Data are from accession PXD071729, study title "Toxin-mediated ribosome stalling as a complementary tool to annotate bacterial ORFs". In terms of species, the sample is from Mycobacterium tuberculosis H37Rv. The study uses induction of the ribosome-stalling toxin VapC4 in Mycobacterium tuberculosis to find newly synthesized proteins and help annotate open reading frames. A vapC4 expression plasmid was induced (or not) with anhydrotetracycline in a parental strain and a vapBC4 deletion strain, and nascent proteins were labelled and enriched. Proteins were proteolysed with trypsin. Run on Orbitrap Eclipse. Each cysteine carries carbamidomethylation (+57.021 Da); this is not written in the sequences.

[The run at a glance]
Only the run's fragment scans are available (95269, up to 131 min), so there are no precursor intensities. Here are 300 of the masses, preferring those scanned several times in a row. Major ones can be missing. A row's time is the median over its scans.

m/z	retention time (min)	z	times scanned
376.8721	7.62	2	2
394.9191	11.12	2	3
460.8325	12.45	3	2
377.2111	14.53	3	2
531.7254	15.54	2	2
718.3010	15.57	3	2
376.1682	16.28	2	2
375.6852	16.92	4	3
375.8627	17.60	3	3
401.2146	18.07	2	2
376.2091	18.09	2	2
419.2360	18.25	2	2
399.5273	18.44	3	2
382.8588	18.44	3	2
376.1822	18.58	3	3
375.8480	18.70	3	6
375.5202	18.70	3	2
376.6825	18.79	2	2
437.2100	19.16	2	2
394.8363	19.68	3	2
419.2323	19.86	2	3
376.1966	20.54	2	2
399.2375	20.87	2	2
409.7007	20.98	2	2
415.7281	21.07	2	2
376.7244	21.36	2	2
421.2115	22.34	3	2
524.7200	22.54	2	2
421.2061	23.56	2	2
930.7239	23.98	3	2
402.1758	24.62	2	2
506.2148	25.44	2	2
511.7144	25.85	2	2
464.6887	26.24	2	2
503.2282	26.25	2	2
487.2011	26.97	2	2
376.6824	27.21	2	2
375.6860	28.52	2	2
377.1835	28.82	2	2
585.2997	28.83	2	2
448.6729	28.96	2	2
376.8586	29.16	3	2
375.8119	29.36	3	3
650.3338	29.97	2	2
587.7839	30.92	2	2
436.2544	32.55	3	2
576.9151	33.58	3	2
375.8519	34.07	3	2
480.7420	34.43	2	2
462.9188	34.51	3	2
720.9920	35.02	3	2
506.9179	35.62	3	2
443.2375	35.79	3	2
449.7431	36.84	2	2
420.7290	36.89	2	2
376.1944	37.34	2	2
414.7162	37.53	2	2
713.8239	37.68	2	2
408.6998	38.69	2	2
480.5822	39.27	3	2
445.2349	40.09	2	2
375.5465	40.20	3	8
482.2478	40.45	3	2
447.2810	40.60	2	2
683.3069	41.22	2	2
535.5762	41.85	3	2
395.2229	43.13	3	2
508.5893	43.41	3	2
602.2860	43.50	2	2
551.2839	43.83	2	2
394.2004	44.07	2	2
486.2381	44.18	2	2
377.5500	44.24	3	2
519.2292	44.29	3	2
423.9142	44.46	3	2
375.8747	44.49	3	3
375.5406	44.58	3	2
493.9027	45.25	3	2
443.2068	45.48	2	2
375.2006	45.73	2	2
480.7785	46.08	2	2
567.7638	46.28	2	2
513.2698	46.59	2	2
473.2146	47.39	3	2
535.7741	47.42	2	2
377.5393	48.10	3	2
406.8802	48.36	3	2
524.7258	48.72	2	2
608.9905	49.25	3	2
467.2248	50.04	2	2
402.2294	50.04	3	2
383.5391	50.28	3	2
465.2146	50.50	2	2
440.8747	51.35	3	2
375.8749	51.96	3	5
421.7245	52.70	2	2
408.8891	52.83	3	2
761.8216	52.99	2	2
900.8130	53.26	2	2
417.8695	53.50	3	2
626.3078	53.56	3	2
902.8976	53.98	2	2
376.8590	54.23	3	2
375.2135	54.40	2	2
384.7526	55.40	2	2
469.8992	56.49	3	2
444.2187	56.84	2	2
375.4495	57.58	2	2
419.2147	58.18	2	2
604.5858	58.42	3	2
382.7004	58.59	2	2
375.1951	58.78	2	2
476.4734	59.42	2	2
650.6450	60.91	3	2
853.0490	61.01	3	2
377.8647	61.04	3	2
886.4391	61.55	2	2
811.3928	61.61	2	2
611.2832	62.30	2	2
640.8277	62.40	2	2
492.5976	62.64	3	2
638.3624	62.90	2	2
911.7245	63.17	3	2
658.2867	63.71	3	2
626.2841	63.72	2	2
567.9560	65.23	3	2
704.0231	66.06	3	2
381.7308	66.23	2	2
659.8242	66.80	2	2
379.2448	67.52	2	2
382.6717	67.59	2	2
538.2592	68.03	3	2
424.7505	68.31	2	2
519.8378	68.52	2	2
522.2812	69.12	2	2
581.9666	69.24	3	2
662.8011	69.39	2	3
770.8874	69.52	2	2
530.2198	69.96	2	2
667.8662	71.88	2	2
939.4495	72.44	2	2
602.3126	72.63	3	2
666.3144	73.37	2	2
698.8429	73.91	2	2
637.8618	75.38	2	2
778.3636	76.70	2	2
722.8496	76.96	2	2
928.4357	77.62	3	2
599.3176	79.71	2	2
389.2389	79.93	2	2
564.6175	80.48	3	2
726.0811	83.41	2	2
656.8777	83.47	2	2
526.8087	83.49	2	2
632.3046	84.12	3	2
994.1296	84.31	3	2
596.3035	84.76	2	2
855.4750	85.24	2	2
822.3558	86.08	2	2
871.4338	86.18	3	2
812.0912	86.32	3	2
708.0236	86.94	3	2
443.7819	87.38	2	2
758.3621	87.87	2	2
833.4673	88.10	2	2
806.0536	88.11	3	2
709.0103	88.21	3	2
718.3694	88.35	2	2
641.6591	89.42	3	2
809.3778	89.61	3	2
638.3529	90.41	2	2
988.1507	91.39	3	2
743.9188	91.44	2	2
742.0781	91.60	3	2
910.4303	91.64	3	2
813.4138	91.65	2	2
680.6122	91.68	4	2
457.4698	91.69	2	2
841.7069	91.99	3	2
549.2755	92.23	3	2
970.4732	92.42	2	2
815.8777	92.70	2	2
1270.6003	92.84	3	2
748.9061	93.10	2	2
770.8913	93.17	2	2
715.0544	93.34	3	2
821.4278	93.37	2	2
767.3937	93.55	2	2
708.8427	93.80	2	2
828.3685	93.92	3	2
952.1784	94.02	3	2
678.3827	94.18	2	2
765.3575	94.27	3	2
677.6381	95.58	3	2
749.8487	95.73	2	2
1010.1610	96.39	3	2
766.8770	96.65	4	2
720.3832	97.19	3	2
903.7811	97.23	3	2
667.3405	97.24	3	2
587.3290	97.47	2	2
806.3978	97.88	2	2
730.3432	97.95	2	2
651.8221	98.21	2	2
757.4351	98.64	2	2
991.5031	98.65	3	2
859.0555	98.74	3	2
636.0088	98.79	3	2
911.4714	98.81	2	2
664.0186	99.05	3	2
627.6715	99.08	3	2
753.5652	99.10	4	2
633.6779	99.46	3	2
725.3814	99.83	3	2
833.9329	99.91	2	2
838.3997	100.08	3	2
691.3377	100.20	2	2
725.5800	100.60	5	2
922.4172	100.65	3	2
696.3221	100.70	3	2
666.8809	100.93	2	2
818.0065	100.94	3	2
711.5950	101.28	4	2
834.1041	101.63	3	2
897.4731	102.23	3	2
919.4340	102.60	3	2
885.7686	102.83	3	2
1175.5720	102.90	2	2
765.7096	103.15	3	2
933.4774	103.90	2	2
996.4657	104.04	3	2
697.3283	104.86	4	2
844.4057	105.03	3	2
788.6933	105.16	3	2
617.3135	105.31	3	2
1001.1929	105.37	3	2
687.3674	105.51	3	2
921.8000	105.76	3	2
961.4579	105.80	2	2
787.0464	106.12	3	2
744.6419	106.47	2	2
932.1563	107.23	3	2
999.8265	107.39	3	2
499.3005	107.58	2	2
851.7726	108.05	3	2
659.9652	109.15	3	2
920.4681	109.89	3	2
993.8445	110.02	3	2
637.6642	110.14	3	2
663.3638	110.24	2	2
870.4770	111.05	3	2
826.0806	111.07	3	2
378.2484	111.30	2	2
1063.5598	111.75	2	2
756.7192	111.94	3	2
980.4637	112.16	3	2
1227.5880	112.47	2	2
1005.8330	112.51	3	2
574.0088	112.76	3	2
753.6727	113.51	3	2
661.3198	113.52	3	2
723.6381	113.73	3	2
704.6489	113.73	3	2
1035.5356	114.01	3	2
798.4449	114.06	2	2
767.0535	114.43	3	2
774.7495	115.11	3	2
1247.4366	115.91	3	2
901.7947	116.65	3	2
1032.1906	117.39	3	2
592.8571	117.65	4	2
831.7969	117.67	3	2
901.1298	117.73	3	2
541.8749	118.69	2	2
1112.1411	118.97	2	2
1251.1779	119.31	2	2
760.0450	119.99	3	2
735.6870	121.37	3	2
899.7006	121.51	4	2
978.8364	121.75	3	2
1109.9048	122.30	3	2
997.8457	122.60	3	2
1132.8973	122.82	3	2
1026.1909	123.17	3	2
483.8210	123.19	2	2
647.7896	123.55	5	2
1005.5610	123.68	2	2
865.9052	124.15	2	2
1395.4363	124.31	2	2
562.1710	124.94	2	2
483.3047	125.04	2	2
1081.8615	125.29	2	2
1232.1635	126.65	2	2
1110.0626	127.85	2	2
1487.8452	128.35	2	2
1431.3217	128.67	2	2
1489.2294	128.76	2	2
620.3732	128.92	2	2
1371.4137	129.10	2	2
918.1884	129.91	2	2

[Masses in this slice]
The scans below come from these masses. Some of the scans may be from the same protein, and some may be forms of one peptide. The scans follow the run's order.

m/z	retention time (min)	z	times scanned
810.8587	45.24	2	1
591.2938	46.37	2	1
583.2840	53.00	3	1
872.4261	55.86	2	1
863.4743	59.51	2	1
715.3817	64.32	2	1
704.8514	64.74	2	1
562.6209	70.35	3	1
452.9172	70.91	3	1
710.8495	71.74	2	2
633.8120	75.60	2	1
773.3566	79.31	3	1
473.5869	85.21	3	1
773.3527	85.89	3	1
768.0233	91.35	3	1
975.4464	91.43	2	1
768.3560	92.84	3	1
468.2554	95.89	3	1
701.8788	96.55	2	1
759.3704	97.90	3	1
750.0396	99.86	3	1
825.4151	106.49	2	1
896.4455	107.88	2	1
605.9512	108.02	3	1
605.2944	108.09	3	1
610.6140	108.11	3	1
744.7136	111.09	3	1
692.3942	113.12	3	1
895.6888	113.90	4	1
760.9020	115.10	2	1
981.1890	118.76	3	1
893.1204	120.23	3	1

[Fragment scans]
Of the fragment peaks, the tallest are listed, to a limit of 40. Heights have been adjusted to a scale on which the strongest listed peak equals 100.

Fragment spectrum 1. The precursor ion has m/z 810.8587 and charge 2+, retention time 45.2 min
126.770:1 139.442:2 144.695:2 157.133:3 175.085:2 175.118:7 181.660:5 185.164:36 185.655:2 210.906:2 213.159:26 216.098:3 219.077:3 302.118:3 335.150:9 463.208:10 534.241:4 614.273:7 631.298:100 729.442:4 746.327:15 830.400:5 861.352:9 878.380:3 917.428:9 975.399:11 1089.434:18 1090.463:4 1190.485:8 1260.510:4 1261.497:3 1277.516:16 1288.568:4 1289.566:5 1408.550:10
Ranked matches:
* IVMSTNNDDPAGACR | 0.99
From: 3-oxoacyl-[acyl-carrier-protein] synthase 2 (kasB, P9WQD7)
Fragment assignments:
y1	175.12
a2	185.16
b2	213.16
int. TN	216.10
y2	335.15
y4	463.21
y5	534.24
y6-17	614.27
y6	631.30
y7	746.33
y8	861.35
y9	975.40
y10	1089.43
y11	1190.49
y12	1277.52
y13	1408.55

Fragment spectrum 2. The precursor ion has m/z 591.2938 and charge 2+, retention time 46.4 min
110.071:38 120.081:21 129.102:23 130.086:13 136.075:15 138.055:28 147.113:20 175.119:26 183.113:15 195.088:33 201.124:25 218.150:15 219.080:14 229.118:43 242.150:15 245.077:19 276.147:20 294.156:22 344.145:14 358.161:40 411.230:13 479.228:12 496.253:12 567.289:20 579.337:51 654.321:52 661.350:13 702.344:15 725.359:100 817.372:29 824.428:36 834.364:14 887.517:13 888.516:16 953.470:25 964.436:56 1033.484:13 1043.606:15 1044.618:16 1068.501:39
Ranked matches:
* IDEVASATGYR | 0.99
From: UPF0053 protein Rv1842c (Rv1842c, P9WFP3) (or a close relative)
Fragment assignments:
imm Y	136.08
y1	175.12
a2	201.12
b2	229.12
int. DE	245.08
int. DEV	344.15
b3	358.16
y4-17	479.23
y4	496.25
y5	567.29
y6	654.32
y7	725.36
y8	824.43
y9	953.47
y10	1068.50

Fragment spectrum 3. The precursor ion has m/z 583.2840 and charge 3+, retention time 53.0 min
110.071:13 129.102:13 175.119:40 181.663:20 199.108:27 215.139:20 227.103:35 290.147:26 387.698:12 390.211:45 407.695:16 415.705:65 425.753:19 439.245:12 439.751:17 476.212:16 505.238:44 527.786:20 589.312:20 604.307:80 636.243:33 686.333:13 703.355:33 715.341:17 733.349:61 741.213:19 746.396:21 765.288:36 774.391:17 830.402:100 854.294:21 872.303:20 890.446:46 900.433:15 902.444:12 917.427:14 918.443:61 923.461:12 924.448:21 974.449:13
Ranked matches:
* RLW[+3.9949]ENAGSPEVDTNR | 0.85
From: 3-oxoacyl-[acyl-carrier-protein] synthase 2 (kasB, P9WQD7)
Fragment assignments:
y1	175.12
int. PE-28	199.11
int. PE	227.10
b6^2	387.70
y3	390.21
b7-17^2	407.70
y7^2	415.71
y4	505.24
b4	589.31
y5	604.31
b5-17	686.33
b5	703.36
y6-18	715.34
y6	733.35
a6	746.40
b6	774.39
y7	830.40
a8	890.45
b8-18	900.43
y8	917.43
b8	918.44
y9	974.45

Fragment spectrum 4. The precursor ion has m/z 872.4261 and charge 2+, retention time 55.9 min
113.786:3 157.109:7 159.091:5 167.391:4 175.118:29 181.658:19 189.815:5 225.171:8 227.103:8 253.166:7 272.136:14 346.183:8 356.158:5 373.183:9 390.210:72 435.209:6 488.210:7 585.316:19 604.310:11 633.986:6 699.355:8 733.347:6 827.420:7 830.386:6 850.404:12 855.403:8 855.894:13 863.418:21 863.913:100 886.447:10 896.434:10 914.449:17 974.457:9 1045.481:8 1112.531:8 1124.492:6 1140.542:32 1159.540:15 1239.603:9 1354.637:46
Compared with scan 3, the neutral mass is about 3.99 Da lighter. Recurring here: scan 3's y1, y3, y5, y6, y7 and y9. Moved by the same mass: scan 3's b4 to 585.32, b5 to 699.36, b8 to 914.45.
Ranked matches:
* RLWENAGSPEVDTNR | 0.99
From: 3-oxoacyl-[acyl-carrier-protein] synthase 2 (kasB, P9WQD7)
Fragment assignments:
y1-18	157.11
imm W	159.09
y1	175.12
int. PE	227.10
b2-17	253.17
y2-17	272.14
y3-17	373.18
y3	390.21
y4-17	488.21
b4	585.32
y5	604.31
b5	699.36
y6	733.35
b7	827.42
y7	830.39
precursor-18^2	863.42
precursor-17^2	863.91
a8	886.45
b8-18	896.43
b8	914.45
y9	974.46
y10	1045.48
b10	1140.54
y11	1159.54
b11	1239.60
b12	1354.64

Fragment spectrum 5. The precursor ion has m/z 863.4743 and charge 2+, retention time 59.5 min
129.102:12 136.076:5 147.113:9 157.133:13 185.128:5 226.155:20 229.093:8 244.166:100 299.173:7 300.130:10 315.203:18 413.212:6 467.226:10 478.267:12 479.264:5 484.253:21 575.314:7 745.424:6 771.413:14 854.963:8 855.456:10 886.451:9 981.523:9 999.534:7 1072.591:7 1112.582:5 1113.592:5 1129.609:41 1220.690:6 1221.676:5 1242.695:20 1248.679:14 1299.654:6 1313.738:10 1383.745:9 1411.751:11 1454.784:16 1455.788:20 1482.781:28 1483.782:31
Ranked matches:
* AINNALGGNRPAVYAPK | 0.99
From: 3-oxoacyl-[acyl-carrier-protein] synthase 2 (kasB, P9WQD7)
Fragment assignments:
y1-18	129.10
imm Y	136.08
y1	147.11
a2	157.13
b2	185.13
y2-18	226.16
int. NN	229.09
y2	244.17
b3	299.17
int. NNA	300.13
y3	315.20
b4	413.21
b5-17	467.23
y4	478.27
b5	484.25
b12^2	575.31
y7	745.42
y15^2	771.41
precursor-17^2	854.96
b10	981.52
y10	1072.59
y11-17	1112.58
y11-17+i	1113.59
y11	1129.61
a13	1220.69
y12	1242.70
b13	1248.68
y13	1313.74
a14	1383.75
b14	1411.75
a15	1454.78
a15+i	1455.79
b15	1482.78
b15+i	1483.78

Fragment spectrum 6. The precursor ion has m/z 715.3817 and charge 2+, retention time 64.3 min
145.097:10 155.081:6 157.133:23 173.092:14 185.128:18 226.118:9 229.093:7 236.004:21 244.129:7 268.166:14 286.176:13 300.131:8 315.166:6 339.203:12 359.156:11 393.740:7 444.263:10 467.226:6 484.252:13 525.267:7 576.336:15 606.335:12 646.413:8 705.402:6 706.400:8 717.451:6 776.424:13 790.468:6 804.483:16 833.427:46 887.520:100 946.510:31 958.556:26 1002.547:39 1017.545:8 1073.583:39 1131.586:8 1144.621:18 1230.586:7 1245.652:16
Against scan 5, the neutral mass is about 296.19 Da lighter. Shared peaks include that scan's b2 and b5. Shifted by that mass: scan 5's y11 to 833.43 (y8 here), y12 to 946.51 (y9 here), y13 to 1017.55 (y10 here).
Ranked matches:
* AINNALGGNRPAVY | 0.90
From: 3-oxoacyl-[acyl-carrier-protein] synthase 2 (kasB, P9WQD7)
Fragment assignments:
a2	157.13
b2	185.13
int. GGN	229.09
int. PAV	268.17
int. NNA	300.13
b5-17	467.23
b5	484.25
y8	833.43
y9	946.51
y10	1017.55
y11	1131.59

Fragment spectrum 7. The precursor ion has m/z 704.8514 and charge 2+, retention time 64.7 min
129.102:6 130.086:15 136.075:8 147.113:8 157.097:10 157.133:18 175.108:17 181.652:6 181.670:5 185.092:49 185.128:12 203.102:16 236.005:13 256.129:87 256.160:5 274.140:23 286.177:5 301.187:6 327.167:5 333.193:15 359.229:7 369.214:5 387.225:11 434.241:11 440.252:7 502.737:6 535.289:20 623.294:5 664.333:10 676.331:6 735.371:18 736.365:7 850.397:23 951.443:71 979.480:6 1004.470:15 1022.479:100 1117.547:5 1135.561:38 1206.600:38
Ranked matches:
* TTALATDAETTWK | 0.99
From: 3-oxoacyl-[acyl-carrier-protein] synthase 2 (kasB, P9WQD7)
Fragment assignments:
y1-18	129.10
y1-17	130.09
y1	147.11
int. AL-28	157.13
a2	175.11
b2-18	185.09
int. AL	185.13
b2	203.10
b3-18	256.13
b3	274.14
int. TAL	286.18
y2	333.19
a4	359.23
b4-18	369.21
b4	387.23
y3	434.24
b5-18	440.25
y9-18^2	502.74
y4	535.29
y5	664.33
y6	735.37
y7	850.40
y8	951.44
y9-18	1004.47
y9	1022.48
y10-18	1117.55
y10	1135.56
y11	1206.60

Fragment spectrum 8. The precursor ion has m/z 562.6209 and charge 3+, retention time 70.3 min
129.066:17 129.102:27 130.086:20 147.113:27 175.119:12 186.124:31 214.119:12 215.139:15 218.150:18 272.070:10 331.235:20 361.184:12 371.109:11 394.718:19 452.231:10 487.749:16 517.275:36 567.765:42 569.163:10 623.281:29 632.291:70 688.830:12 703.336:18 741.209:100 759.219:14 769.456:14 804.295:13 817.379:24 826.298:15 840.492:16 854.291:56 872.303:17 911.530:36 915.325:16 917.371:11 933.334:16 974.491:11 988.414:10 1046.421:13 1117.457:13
Ranked matches:
* ELSQAAGVLNADGVADR | 0.90
From: Alkyl hydroperoxide reductase C (ahpC, P9WQB7)
Fragment assignments:
y1	175.12
a2	215.14
y3	361.18
y5	517.28
y7	703.34
y8	817.38
Probable second peptide in the scan: ECCHGDLLECADDRADLAK [z=4] - y1 147.11, y2 218.15, y3 331.24, b6 759.22, b7 872.30, y9 974.49

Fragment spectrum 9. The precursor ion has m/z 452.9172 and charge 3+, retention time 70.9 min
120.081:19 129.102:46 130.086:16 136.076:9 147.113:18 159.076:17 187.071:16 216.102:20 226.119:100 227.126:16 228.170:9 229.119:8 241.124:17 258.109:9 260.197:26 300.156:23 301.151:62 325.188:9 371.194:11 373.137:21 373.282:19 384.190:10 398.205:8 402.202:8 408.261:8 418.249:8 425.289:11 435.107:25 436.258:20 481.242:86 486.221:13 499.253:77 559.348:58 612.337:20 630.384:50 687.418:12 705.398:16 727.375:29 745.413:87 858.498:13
Ranked matches:
* KGDPTLDAGELLK | 0.99
From: Alkyl hydroperoxide reductase C (ahpC, P9WQB7)
Fragment assignments:
y1-18	129.10
y1-17	130.09
y1	147.11
int. DA-28	159.08
int. DA	187.07
int. LD	229.12
b5-18^2	241.12
int. AGE	258.11
y2	260.20
int. LDA	300.16
b3	301.15
int. AGEL	371.19
int. DAGE	373.14
y3	373.28
b4	398.21
b5-18	481.24
b5	499.25
y5	559.35
b6	612.34
y6	630.38
y7	745.41
y8	858.50

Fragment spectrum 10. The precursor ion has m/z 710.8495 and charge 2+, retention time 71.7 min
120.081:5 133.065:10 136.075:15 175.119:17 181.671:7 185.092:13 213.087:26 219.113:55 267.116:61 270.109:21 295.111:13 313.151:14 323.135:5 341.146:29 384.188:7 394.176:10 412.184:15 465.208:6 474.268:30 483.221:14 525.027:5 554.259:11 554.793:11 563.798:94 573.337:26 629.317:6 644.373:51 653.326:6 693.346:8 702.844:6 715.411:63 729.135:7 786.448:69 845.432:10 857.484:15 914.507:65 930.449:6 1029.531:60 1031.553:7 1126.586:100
Ranked matches:
* YMPN[+0.9840]GAAAAVGLER | 0.99
From: 3-oxoacyl-[acyl-carrier-protein] synthase 2 (kasB, P9WQD7)
Fragment assignments:
imm Y	136.08
y1	175.12
int. PN[+0.9840]-28	185.09
int. PN[+0.9840]	213.09
a2	267.12
int. PN[+0.9840]G	270.11
b2	295.11
int. PN[+0.9840]GA	341.15
int. PN[+0.9840]GAA	412.18
y4	474.27
int. PN[+0.9840]GAAA	483.22
y12-18^2	554.79
y12^2	563.80
y5	573.34
y13^2	629.32
y6	644.37
y7	715.41
y8	786.45
y9	857.48
y10	914.51
y11	1029.53
y12	1126.59

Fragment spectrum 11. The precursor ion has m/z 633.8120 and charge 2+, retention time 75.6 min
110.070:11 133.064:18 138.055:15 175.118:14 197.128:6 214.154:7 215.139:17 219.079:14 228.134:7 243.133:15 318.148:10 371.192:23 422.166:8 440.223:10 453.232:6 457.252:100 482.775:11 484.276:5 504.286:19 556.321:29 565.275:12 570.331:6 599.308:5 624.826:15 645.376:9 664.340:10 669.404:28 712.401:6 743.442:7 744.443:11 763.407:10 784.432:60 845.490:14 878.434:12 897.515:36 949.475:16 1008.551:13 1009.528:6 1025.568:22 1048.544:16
Ranked matches:
* AM[+15.9949]VADVVGEFGR | 0.99
From: Probable oxidoreductase (Rv1050, O53398)
Fragment assignments:
y1	175.12
b2	219.08
b3	318.15
y5	565.28
y6	664.34
y7	763.41
y8	878.43
y9	949.48
y10	1048.54
Probable second peptide in the scan: LEQLDLVPANR [z=2] - b2 243.13, b3 371.19, y4 457.25, b4 484.28, y5 556.32, y6 669.40, y7 784.43, y8 897.52, y9 1025.57

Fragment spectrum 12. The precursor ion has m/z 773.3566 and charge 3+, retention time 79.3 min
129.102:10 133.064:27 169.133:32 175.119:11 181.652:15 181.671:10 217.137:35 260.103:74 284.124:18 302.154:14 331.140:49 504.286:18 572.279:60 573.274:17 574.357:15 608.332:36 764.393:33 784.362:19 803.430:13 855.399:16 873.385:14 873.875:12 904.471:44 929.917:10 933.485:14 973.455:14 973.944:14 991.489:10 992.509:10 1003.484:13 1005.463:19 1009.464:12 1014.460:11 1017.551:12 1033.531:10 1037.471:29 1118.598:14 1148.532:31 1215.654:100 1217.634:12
Ranked matches:
* IMGASITSDGFHM[+15.9949]VAPDPNGER | 0.90
From: 3-oxoacyl-[acyl-carrier-protein] synthase 2 (kasB, P9WQD7)
Fragment assignments:
y1	175.12
a2	217.14
int. APD	284.12
b3	302.15
y5	572.28
y7	784.36
y8	855.40
y16^2	873.39
y17^2	929.92
y18^2	973.46
y20^2	1037.47

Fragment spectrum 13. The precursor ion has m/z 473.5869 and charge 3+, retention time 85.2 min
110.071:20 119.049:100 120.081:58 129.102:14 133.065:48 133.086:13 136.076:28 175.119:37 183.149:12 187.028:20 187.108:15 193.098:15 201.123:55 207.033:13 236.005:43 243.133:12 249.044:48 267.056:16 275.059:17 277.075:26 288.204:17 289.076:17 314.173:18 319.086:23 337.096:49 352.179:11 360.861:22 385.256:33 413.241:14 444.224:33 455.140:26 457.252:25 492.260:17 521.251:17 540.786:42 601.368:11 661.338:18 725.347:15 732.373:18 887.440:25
Ranked matches:
* IEAVPIAGFAQM[+15.9949]R | 0.99
From: 3-oxoacyl-[acyl-carrier-protein] synthase 2 (kasB, P9WQD7)
Fragment assignments:
imm F	120.08
y1	175.12
b2	243.13
b3	314.17
b4	413.24
y4-64	457.25
y4	521.25
y6	725.35

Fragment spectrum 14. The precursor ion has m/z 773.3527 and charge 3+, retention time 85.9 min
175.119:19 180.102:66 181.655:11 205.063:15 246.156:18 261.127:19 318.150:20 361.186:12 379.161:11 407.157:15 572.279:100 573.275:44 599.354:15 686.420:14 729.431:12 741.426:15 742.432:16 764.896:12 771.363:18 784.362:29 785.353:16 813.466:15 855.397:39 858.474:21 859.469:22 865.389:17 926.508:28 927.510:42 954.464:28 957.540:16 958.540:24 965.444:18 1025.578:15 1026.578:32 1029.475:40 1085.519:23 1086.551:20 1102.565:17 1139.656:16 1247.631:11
Same precursor as scan 12, but 7 min later. A modification may sit on another residue here, which would move the fragments between the two sites. Recurring here: that scan's y1, y5, y7 and y8.
Ranked matches:
* IM[+15.9949]GASITSDGFHMVAPDPNGER | 0.90
From: 3-oxoacyl-[acyl-carrier-protein] synthase 2 (kasB, P9WQD7)
Fragment assignments:
y1	175.12
b2	261.13
b3	318.15
y3	361.19
y5	572.28
y7	784.36
y8	855.40
y16^2	865.39
y9	954.46
y18^2	965.44
y20^2	1029.48
y10	1085.52
Probable second peptide in the scan: DAGYLVNAAAPDVIR [z=2] - b4 407.16, y5 599.35, y7 741.43, y9 926.51, y10 1025.58

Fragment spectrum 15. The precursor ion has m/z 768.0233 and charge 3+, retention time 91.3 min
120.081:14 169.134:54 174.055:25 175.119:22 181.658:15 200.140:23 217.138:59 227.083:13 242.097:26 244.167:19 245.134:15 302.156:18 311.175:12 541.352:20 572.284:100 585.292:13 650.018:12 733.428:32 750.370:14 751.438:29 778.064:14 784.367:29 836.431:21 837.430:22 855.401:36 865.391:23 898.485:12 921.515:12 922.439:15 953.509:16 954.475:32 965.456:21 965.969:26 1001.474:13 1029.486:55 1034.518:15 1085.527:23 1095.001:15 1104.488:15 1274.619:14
Against scan 14, this peptide measures about 15.99 Da lighter. The peaks in common include that scan's y5, y7, y8, y9, y10, y16^2, y18^2 and y20^2. Shifted by that mass: that scan's b2 to 245.13, b3 to 302.16.
Ranked matches:
* IMGASITSDGFHMVAPDPNGER | 0.90
From: 3-oxoacyl-[acyl-carrier-protein] synthase 2 (kasB, P9WQD7)
Fragment assignments:
imm F	120.08
y1	175.12
a2	217.14
b2	245.13
b3	302.16
y5	572.28
y7	784.37
y8	855.40
y16^2	865.39
y9	954.48
y18^2	965.46
y20^2	1029.49
y10	1085.53
y21^2	1095.00

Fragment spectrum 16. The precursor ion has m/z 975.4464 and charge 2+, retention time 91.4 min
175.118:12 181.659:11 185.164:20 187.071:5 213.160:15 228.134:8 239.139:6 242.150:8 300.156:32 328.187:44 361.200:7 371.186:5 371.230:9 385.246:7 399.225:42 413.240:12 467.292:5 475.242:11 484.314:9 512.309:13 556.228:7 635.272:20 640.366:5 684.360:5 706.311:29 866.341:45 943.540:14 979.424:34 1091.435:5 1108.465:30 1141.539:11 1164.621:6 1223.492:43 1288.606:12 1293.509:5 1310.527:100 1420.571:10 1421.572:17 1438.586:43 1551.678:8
Ranked matches:
* VLDALQSDELCACNWR | 0.99
From: Alkyl hydroperoxide reductase C (ahpC, P9WQB7)
Fragment assignments:
y1	175.12
a2	185.16
int. DA	187.07
b2	213.16
int. LQ	242.15
int. LDA	300.16
b3	328.19
y2	361.20
a4	371.23
b4	399.23
int. LDAL	413.24
y3	475.24
a5	484.31
b5	512.31
y4	635.27
b6	640.37
y5	706.31
y6	866.34
y7	979.42
y8-17	1091.44
y8	1108.47
y9	1223.49
y10-17	1293.51
y10	1310.53
y11-18	1420.57
y11-17	1421.57
y11	1438.59
y12	1551.68

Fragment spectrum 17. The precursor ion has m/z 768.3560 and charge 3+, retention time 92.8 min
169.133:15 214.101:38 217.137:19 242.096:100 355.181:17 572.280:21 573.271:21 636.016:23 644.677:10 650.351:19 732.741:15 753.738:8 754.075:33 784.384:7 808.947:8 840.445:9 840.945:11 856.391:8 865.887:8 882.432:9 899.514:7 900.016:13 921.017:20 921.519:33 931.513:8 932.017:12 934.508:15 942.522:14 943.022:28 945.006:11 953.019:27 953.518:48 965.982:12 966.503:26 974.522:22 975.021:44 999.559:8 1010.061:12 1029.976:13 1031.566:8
Ranked matches: none found

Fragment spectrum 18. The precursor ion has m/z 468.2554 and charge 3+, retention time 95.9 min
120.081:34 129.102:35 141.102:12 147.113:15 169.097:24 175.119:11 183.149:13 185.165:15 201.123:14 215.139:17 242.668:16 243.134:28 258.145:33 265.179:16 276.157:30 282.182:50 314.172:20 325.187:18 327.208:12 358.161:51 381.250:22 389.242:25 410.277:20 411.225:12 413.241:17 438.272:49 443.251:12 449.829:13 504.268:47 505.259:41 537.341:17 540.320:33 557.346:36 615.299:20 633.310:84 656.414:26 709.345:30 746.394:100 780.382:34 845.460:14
Against scan 13, this peptide measures about 15.99 Da lighter. Recurring here: scan 13's b2, b3, b4 and y1. Moved by the same mass: scan 13's y4 to 505.26, y6 to 709.35.
Ranked matches:
* IEAVPIAGFAQMR | 0.99
From: 3-oxoacyl-[acyl-carrier-protein] synthase 2 (kasB, P9WQD7)
Fragment assignments:
imm F	120.08
y1	175.12
a2	215.14
b2	243.13
int. PIA	282.18
b3	314.17
int. AVPI	381.25
b4	413.24
y4	505.26
y6	709.35
y7	780.38
Probable second peptide in the scan: FKPALVLEDIEK [z=3] - y1 147.11, y2 276.16, y3 389.24, y4 504.27, b5 557.35, y5 633.31, b6 656.41, y6 746.39, y7 845.46

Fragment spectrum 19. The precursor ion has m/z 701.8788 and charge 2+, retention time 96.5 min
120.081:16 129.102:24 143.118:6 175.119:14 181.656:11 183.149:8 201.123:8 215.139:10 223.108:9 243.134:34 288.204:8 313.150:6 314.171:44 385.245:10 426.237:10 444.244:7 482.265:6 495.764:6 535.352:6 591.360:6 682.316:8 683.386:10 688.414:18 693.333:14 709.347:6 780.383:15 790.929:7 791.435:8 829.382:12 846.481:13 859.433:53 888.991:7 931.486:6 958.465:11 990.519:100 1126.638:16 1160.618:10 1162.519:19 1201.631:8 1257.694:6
The same neutral mass as scan 18, at another charge. Recurring here: that scan's b2, b3, y1, y6 and y7.
Ranked matches:
* IEAVPIAGFAQMR | 0.99
From: 3-oxoacyl-[acyl-carrier-protein] synthase 2 (kasB, P9WQD7)
Fragment assignments:
imm F	120.08
y1	175.12
a2	215.14
b2	243.13
b3	314.17
y9^2	495.76
y6	709.35
y7	780.38
y9	990.52
y11	1160.62

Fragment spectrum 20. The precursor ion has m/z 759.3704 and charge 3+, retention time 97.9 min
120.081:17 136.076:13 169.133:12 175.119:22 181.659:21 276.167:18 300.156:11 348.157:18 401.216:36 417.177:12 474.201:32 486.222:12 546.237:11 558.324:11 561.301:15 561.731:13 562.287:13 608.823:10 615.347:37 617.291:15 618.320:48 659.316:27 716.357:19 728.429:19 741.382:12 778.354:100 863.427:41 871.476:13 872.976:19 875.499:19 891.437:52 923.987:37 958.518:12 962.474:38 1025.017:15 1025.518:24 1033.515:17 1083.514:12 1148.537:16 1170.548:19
Ranked matches:
* AW[+31.9898]QQIVLGEADAAICGGVETR | 0.85
From: 3-oxoacyl-[acyl-carrier-protein] synthase 2 (kasB, P9WQD7)
Fragment assignments:
y1	175.12
y2	276.17
int. LGE	300.16
b4	546.24
y5	561.30
y6	618.32
b5	659.32
y7	778.35
b7	871.48
y8	891.44
y9	962.47
y10	1033.52
y11	1148.54

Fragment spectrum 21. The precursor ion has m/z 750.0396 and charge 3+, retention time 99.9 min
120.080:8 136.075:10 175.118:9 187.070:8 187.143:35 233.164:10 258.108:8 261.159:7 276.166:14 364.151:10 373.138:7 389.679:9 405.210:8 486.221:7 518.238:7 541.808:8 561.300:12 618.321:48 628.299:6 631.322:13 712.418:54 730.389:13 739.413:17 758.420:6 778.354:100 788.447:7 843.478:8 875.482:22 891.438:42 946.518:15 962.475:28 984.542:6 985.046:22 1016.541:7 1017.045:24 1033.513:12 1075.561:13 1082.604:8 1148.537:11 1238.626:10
Compared with scan 20, the neutral mass is about 27.99 Da lighter. Recurring here: scan 20's y2, y5, y6, y7, y8, y9, y10 and y11. Shifted by that mass: that scan's b4 to 518.24, b5 to 631.32, b7 to 843.48.
Ranked matches:
* AW[+3.9949]QQIVLGEADAAICGGVETR | 0.85
From: 3-oxoacyl-[acyl-carrier-protein] synthase 2 (kasB, P9WQD7)
Fragment assignments:
y1	175.12
int. GE	187.07
int. GEA	258.11
y2	276.17
int. GEAD	373.14
y7^2	389.68
y3	405.21
b4	518.24
y5	561.30
y6	618.32
b5	631.32
b6	730.39
y7	778.35
b7	843.48
y8	891.44
y9	962.48
y10	1033.51
y11	1148.54

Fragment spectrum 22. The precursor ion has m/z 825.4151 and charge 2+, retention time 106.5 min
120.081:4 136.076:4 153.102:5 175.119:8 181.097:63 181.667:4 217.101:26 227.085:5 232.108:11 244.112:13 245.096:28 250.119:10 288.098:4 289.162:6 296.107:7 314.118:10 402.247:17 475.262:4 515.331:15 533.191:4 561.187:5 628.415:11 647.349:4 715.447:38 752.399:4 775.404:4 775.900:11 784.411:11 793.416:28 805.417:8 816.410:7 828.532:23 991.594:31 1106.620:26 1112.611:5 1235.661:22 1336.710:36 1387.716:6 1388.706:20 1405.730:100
Ranked matches:
* NNEIQFVSATAGSVGR | 0.35
From: Alkyl hydroperoxide reductase C (ahpC, P9WQB7), if the peptide is right
Fragment assignments:
imm F	120.08
y1	175.12
y5	475.26
y7	647.35
y9	805.42
precursor-18^2	816.41

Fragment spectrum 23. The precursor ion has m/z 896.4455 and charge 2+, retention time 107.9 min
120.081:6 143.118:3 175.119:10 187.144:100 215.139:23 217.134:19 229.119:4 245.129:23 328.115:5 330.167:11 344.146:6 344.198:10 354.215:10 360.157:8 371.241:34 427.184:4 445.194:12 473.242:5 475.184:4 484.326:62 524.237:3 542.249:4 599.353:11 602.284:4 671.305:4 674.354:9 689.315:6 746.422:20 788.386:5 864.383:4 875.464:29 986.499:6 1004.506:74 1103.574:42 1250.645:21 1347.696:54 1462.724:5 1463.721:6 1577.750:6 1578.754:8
Ranked matches:
* TLDDPFVEEFDLPVR | 0.99
From: 3-oxoacyl-[acyl-carrier-protein] synthase 2 (kasB, P9WQD7)
Fragment assignments:
imm F	120.08
y1	175.12
a2	187.14
b2	215.14
int. PF-28	217.13
int. LD	229.12
int. PF	245.13
int. DDP	328.12
b3	330.17
int. LDD	344.15
int. PFV	344.20
y3-17	354.22
int. DPF	360.16
y3	371.24
b4-18	427.18
b4	445.19
int. PFVE	473.24
int. DDPF	475.18
y4	484.33
b5-18	524.24
b5	542.25
y5	599.35
int. PFVEE	602.28
b6-18	671.31
y11^2	674.35
b6	689.32
y6	746.42
b7	788.39
y7	875.46
y8-18	986.50
y8	1004.51
y9	1103.57
y10	1250.65
y11	1347.70
y12	1462.72
y12+i	1463.72
y13	1577.75
y13+i	1578.75

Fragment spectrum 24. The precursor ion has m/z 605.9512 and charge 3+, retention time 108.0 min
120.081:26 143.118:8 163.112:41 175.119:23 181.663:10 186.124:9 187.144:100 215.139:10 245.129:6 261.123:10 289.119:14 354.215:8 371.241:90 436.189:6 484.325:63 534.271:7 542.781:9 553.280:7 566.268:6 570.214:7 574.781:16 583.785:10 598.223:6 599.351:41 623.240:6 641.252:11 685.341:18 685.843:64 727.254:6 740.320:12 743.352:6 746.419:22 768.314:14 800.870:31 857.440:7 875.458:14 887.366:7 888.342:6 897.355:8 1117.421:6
Compared with scan 23, the neutral mass is about 23.96 Da heavier. Recurring here: scan 23's b2, y1, y3, y4, y5, y6 and y7.
Ranked matches:
* TLDDPFVEEFDLPVR and an aluminium ion in place of three protons (+23.958 Da), position not fixed by the fragments | 0.90
From: 3-oxoacyl-[acyl-carrier-protein] synthase 2 (kasB, P9WQD7)
Fragment assignments:
imm F	120.08
y1	175.12
y3^2	186.12
a2	187.14
b2	215.14
int. PF	245.13
y3-17	354.22
y3	371.24
y4	484.33
y5	599.35
y6	746.42
y7	875.46

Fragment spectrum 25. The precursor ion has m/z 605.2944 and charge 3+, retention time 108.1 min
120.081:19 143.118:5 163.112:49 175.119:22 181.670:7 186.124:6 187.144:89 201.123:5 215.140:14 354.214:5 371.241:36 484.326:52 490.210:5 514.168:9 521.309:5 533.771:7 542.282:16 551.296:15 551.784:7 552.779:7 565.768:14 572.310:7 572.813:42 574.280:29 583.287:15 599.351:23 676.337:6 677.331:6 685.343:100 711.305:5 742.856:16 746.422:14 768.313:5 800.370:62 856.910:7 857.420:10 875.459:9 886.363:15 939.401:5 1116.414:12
Against scan 23, the neutral mass is about 21.98 Da heavier. Shared peaks include scan 23's b2, y1, y3, y4, y5, y6 and y7.
Ranked matches:
* TLDDPFVEEFDLPVR and a sodium ion in place of a proton (+21.982 Da), position not fixed by the fragments | 0.90
From: 3-oxoacyl-[acyl-carrier-protein] synthase 2 (kasB, P9WQD7)
Fragment assignments:
imm F	120.08
y1	175.12
y3^2	186.12
a2	187.14
b2	215.14
y3-17	354.21
y3	371.24
y4	484.33
y5	599.35
y12^2	742.86
y6	746.42
y13^2	800.37
y14^2	856.91
y7	875.46
b8	939.40

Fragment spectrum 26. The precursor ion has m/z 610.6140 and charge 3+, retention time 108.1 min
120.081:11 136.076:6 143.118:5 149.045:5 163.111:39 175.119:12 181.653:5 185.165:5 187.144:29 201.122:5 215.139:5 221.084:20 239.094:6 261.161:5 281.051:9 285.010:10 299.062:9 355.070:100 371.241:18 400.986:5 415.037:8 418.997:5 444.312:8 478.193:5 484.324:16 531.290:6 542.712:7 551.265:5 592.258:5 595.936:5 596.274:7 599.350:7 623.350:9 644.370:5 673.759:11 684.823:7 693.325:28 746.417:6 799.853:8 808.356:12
Against scan 23, this peptide measures about 37.94 Da heavier. The peaks in common include scan 23's b2, y1, y3, y4, y5 and y6. Shifted by that mass, divided by the ion's charge: that scan's y11^2 to 693.33.
Ranked matches:
* TLDDPFVEEFDLPVR + a calcium ion in place of two protons (+37.947 Da) (site open) | 0.90
From: 3-oxoacyl-[acyl-carrier-protein] synthase 2 (kasB, P9WQD7)
Fragment assignments:
imm F	120.08
y1	175.12
a2	187.14
b2	215.14
y3	371.24
y4	484.32
y5	599.35
y11^2	693.33
y6	746.42
y13^2	808.36

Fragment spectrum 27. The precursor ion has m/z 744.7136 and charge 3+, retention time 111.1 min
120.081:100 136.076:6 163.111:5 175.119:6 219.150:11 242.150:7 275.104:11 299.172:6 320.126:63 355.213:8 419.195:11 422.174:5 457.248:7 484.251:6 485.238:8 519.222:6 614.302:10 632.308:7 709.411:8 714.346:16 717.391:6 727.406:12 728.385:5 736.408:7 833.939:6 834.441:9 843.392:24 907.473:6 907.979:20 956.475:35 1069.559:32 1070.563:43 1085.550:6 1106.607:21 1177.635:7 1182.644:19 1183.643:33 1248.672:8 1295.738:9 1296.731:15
Ranked matches:
* DGFVFGEGGALLLIETEEHAK | 0.99
From: 3-oxoacyl-[acyl-carrier-protein] synthase 2 (kasB, P9WQD7)
Fragment assignments:
imm F	120.08
int. GAL	242.15
int. GGAL	299.17
b3	320.13
y3	355.21
b4	419.20
y4	484.25
y6	714.35
y16^2	833.94
y16^2+i	834.44
y7	843.39
y17^2	907.47
y8	956.48
y9	1069.56
y10	1182.64
y11	1295.74
y11+i	1296.73

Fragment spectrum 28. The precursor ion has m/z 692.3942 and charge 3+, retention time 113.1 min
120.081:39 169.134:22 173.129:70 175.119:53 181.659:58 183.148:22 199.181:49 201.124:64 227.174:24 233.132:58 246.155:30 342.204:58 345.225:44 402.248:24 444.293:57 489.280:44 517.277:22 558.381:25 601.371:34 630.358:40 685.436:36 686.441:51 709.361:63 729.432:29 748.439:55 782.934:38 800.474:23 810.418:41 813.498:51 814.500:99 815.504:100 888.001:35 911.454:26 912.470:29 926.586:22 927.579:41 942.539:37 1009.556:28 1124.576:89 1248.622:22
Ranked matches:
* SLTPIPVHWVAAAVLDGVAR isolated at M+3 | 0.99
From: Probable oxidoreductase (Rv1050, O53398)
Fragment assignments:
a2	173.13
y1	175.12
b2	201.12
y2	246.16
y3	345.23
y4	402.25
y5	517.28
y6	630.36
y7	729.43
y8	800.47
y10	942.54

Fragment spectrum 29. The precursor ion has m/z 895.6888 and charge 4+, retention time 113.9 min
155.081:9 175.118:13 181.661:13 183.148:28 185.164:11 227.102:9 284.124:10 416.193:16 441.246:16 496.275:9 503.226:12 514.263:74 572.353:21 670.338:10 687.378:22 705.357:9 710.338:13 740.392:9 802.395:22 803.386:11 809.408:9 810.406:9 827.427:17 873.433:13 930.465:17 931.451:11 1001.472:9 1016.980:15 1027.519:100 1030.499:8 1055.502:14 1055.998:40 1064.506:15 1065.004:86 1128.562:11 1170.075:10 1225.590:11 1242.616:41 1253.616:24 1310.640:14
Ranked matches: no peptide assigned

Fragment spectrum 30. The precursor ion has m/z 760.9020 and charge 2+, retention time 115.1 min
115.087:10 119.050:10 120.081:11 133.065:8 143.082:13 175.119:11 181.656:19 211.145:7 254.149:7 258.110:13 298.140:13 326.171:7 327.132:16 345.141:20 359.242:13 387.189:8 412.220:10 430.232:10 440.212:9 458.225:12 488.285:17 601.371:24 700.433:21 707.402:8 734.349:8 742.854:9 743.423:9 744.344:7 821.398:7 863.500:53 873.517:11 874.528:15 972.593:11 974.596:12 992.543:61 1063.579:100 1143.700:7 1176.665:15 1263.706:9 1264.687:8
Ranked matches:
* AADSLAEYVLELAR | 0.99
From: Conserved protein (Rv3773c, P72040)
Fragment assignments:
a2	115.09
b2	143.08
y1	175.12
b3	258.11
b4-18	327.13
b4	345.14
y3	359.24
int. ADSL	387.19
a5	430.23
b5-18	440.21
b5	458.23
y4	488.29
y5	601.37
y6	700.43
y7	863.50
y8	992.54
y9	1063.58
y10	1176.67
y11	1263.71

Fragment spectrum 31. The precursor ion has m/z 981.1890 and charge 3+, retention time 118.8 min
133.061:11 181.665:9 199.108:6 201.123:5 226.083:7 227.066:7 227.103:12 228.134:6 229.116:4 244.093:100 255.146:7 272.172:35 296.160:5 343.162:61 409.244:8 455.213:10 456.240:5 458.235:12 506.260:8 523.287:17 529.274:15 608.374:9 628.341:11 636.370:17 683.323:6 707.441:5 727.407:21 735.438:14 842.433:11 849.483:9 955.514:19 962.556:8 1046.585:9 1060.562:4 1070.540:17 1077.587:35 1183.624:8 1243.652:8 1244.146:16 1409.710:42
Ranked matches:
* DQVIPPTLNLVNLDPEIDLDVVAGEPR | 0.95
From: 3-oxoacyl-[acyl-carrier-protein] synthase 2 (kasB, P9WQD7)
Fragment assignments:
int. PT	199.11
int. LD-28	201.12
b2-18	226.08
b2-17	227.07
int. PE	227.10
int. QV	228.13
int. LD	229.12
b2	244.09
y2-17	255.15
y2	272.17
int. PPT	296.16
b3	343.16
int. IPPT	409.24
int. LDPE	455.21
b4	456.24
y4	458.24
int. PPTLN	523.29
y5	529.27
y6	628.34
int. PPTLNL	636.37
int. PEIDLD	683.32
y7	727.41
y8	842.43
y9	955.51
y10	1070.54
y11	1183.62
y23^2	1243.65
y23^2+i	1244.15
y13	1409.71

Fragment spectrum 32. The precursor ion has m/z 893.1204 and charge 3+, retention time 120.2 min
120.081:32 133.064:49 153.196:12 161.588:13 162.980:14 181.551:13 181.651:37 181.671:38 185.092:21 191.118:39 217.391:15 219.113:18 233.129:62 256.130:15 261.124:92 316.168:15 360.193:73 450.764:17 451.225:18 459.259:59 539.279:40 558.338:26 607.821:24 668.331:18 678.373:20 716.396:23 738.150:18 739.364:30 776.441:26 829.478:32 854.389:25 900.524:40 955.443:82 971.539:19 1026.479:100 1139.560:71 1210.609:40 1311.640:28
Ranked matches:
* AFPYVVVTGIAM[+15.9949]TTALATDAETTW[+3.9949]K | 0.85
From: 3-oxoacyl-[acyl-carrier-protein] synthase 2 (kasB, P9WQD7)
Fragment assignments:
imm F	120.08
a2	191.12
b2	219.11
int. PY-28	233.13
int. PY	261.12
b3	316.17
int. PYV	360.19
int. PYVV	459.26
y4	539.28
y5	668.33
y6	739.36
b7	776.44
y7	854.39
y8	955.44
y9	1026.48
y10	1139.56
y11	1210.61
y12	1311.64

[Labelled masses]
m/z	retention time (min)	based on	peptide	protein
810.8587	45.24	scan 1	IVMSTNNDDPAGACR	kasB
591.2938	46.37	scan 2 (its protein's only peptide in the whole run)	IDEVASATGYR	Rv1842c (or a close relative) (rests on one peptide)
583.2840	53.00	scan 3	RLW[+3.9949]ENAGSPEVDTNR	kasB
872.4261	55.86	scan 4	RLWENAGSPEVDTNR	kasB
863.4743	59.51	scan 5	AINNALGGNRPAVYAPK	kasB
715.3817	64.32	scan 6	AINNALGGNRPAVY	kasB
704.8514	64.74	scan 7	TTALATDAETTWK	kasB
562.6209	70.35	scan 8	ELSQAAGVLNADGVADR	ahpC
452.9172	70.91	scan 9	KGDPTLDAGELLK	ahpC
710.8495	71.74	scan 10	YMPN[+0.9840]GAAAAVGLER	kasB
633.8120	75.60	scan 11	AM[+15.9949]VADVVGEFGR	Probable oxidoreductase (O53398)
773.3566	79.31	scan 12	IMGASITSDGFHM[+15.9949]VAPDPNGER	kasB
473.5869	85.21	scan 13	IEAVPIAGFAQM[+15.9949]R	kasB
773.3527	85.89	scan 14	IM[+15.9949]GASITSDGFHMVAPDPNGER	kasB
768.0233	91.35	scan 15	IMGASITSDGFHMVAPDPNGER	kasB
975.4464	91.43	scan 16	VLDALQSDELCACNWR	ahpC
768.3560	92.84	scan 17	unlabelled	-
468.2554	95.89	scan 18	IEAVPIAGFAQMR	kasB
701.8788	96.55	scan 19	IEAVPIAGFAQMR	kasB
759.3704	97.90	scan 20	AW[+31.9898]QQIVLGEADAAICGGVETR	kasB
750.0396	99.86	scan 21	AW[+3.9949]QQIVLGEADAAICGGVETR	kasB
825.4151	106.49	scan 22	NNEIQFVSATAGSVGR (only a guess)	ahpC, if the peptide is right
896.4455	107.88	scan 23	TLDDPFVEEFDLPVR	kasB
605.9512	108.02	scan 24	TLDDPFVEEFDLPVR with an aluminium ion in place of three protons (+23.958 Da) (unlocalised)	kasB
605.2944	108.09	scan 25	TLDDPFVEEFDLPVR with a sodium ion in place of a proton (+21.982 Da); the site is not settled	kasB
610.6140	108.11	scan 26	TLDDPFVEEFDLPVR, carrying a calcium ion in place of two protons (+37.947 Da) at an undetermined site	kasB
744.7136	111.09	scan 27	DGFVFGEGGALLLIETEEHAK	kasB
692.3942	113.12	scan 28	SLTPIPVHWVAAAVLDGVAR isolated at M+3	Probable oxidoreductase (O53398)
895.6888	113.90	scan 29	unlabelled	-
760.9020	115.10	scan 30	AADSLAEYVLELAR	Conserved protein (P72040)
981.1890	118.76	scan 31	DQVIPPTLNLVNLDPEIDLDVVAGEPR	kasB
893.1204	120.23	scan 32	AFPYVVVTGIAM[+15.9949]TTALATDAETTW[+3.9949]K	kasB

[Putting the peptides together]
- Scans 1, 3, 4, 5, 6, 7, 10, 12, 13, 14, 15, 18, 19, 20, 21, 23, 24, 25, 26, 27, 31 and 32: 13 peptides of 3-oxoacyl-[acyl-carrier-protein] synthase 2 (kasB, P9WQD7). These scans cover residues 9-33, 44-58, 92-106, 144-157, 180-228, 235-255, 265-286, 325-341 and 365-391 of its 417 residues.
- Scans 8, 9 and 16: 3 peptides of Alkyl hydroperoxide reductase C (ahpC, P9WQB7). These scans cover residues 117-133 and 164-192 of its 195 residues. Scan 22 may belong here too.
- Scans 11 and 28: 2 peptides of Probable oxidoreductase (Rv1050, O53398). These scans cover residues 74-85 and 210-229 of its 301 residues.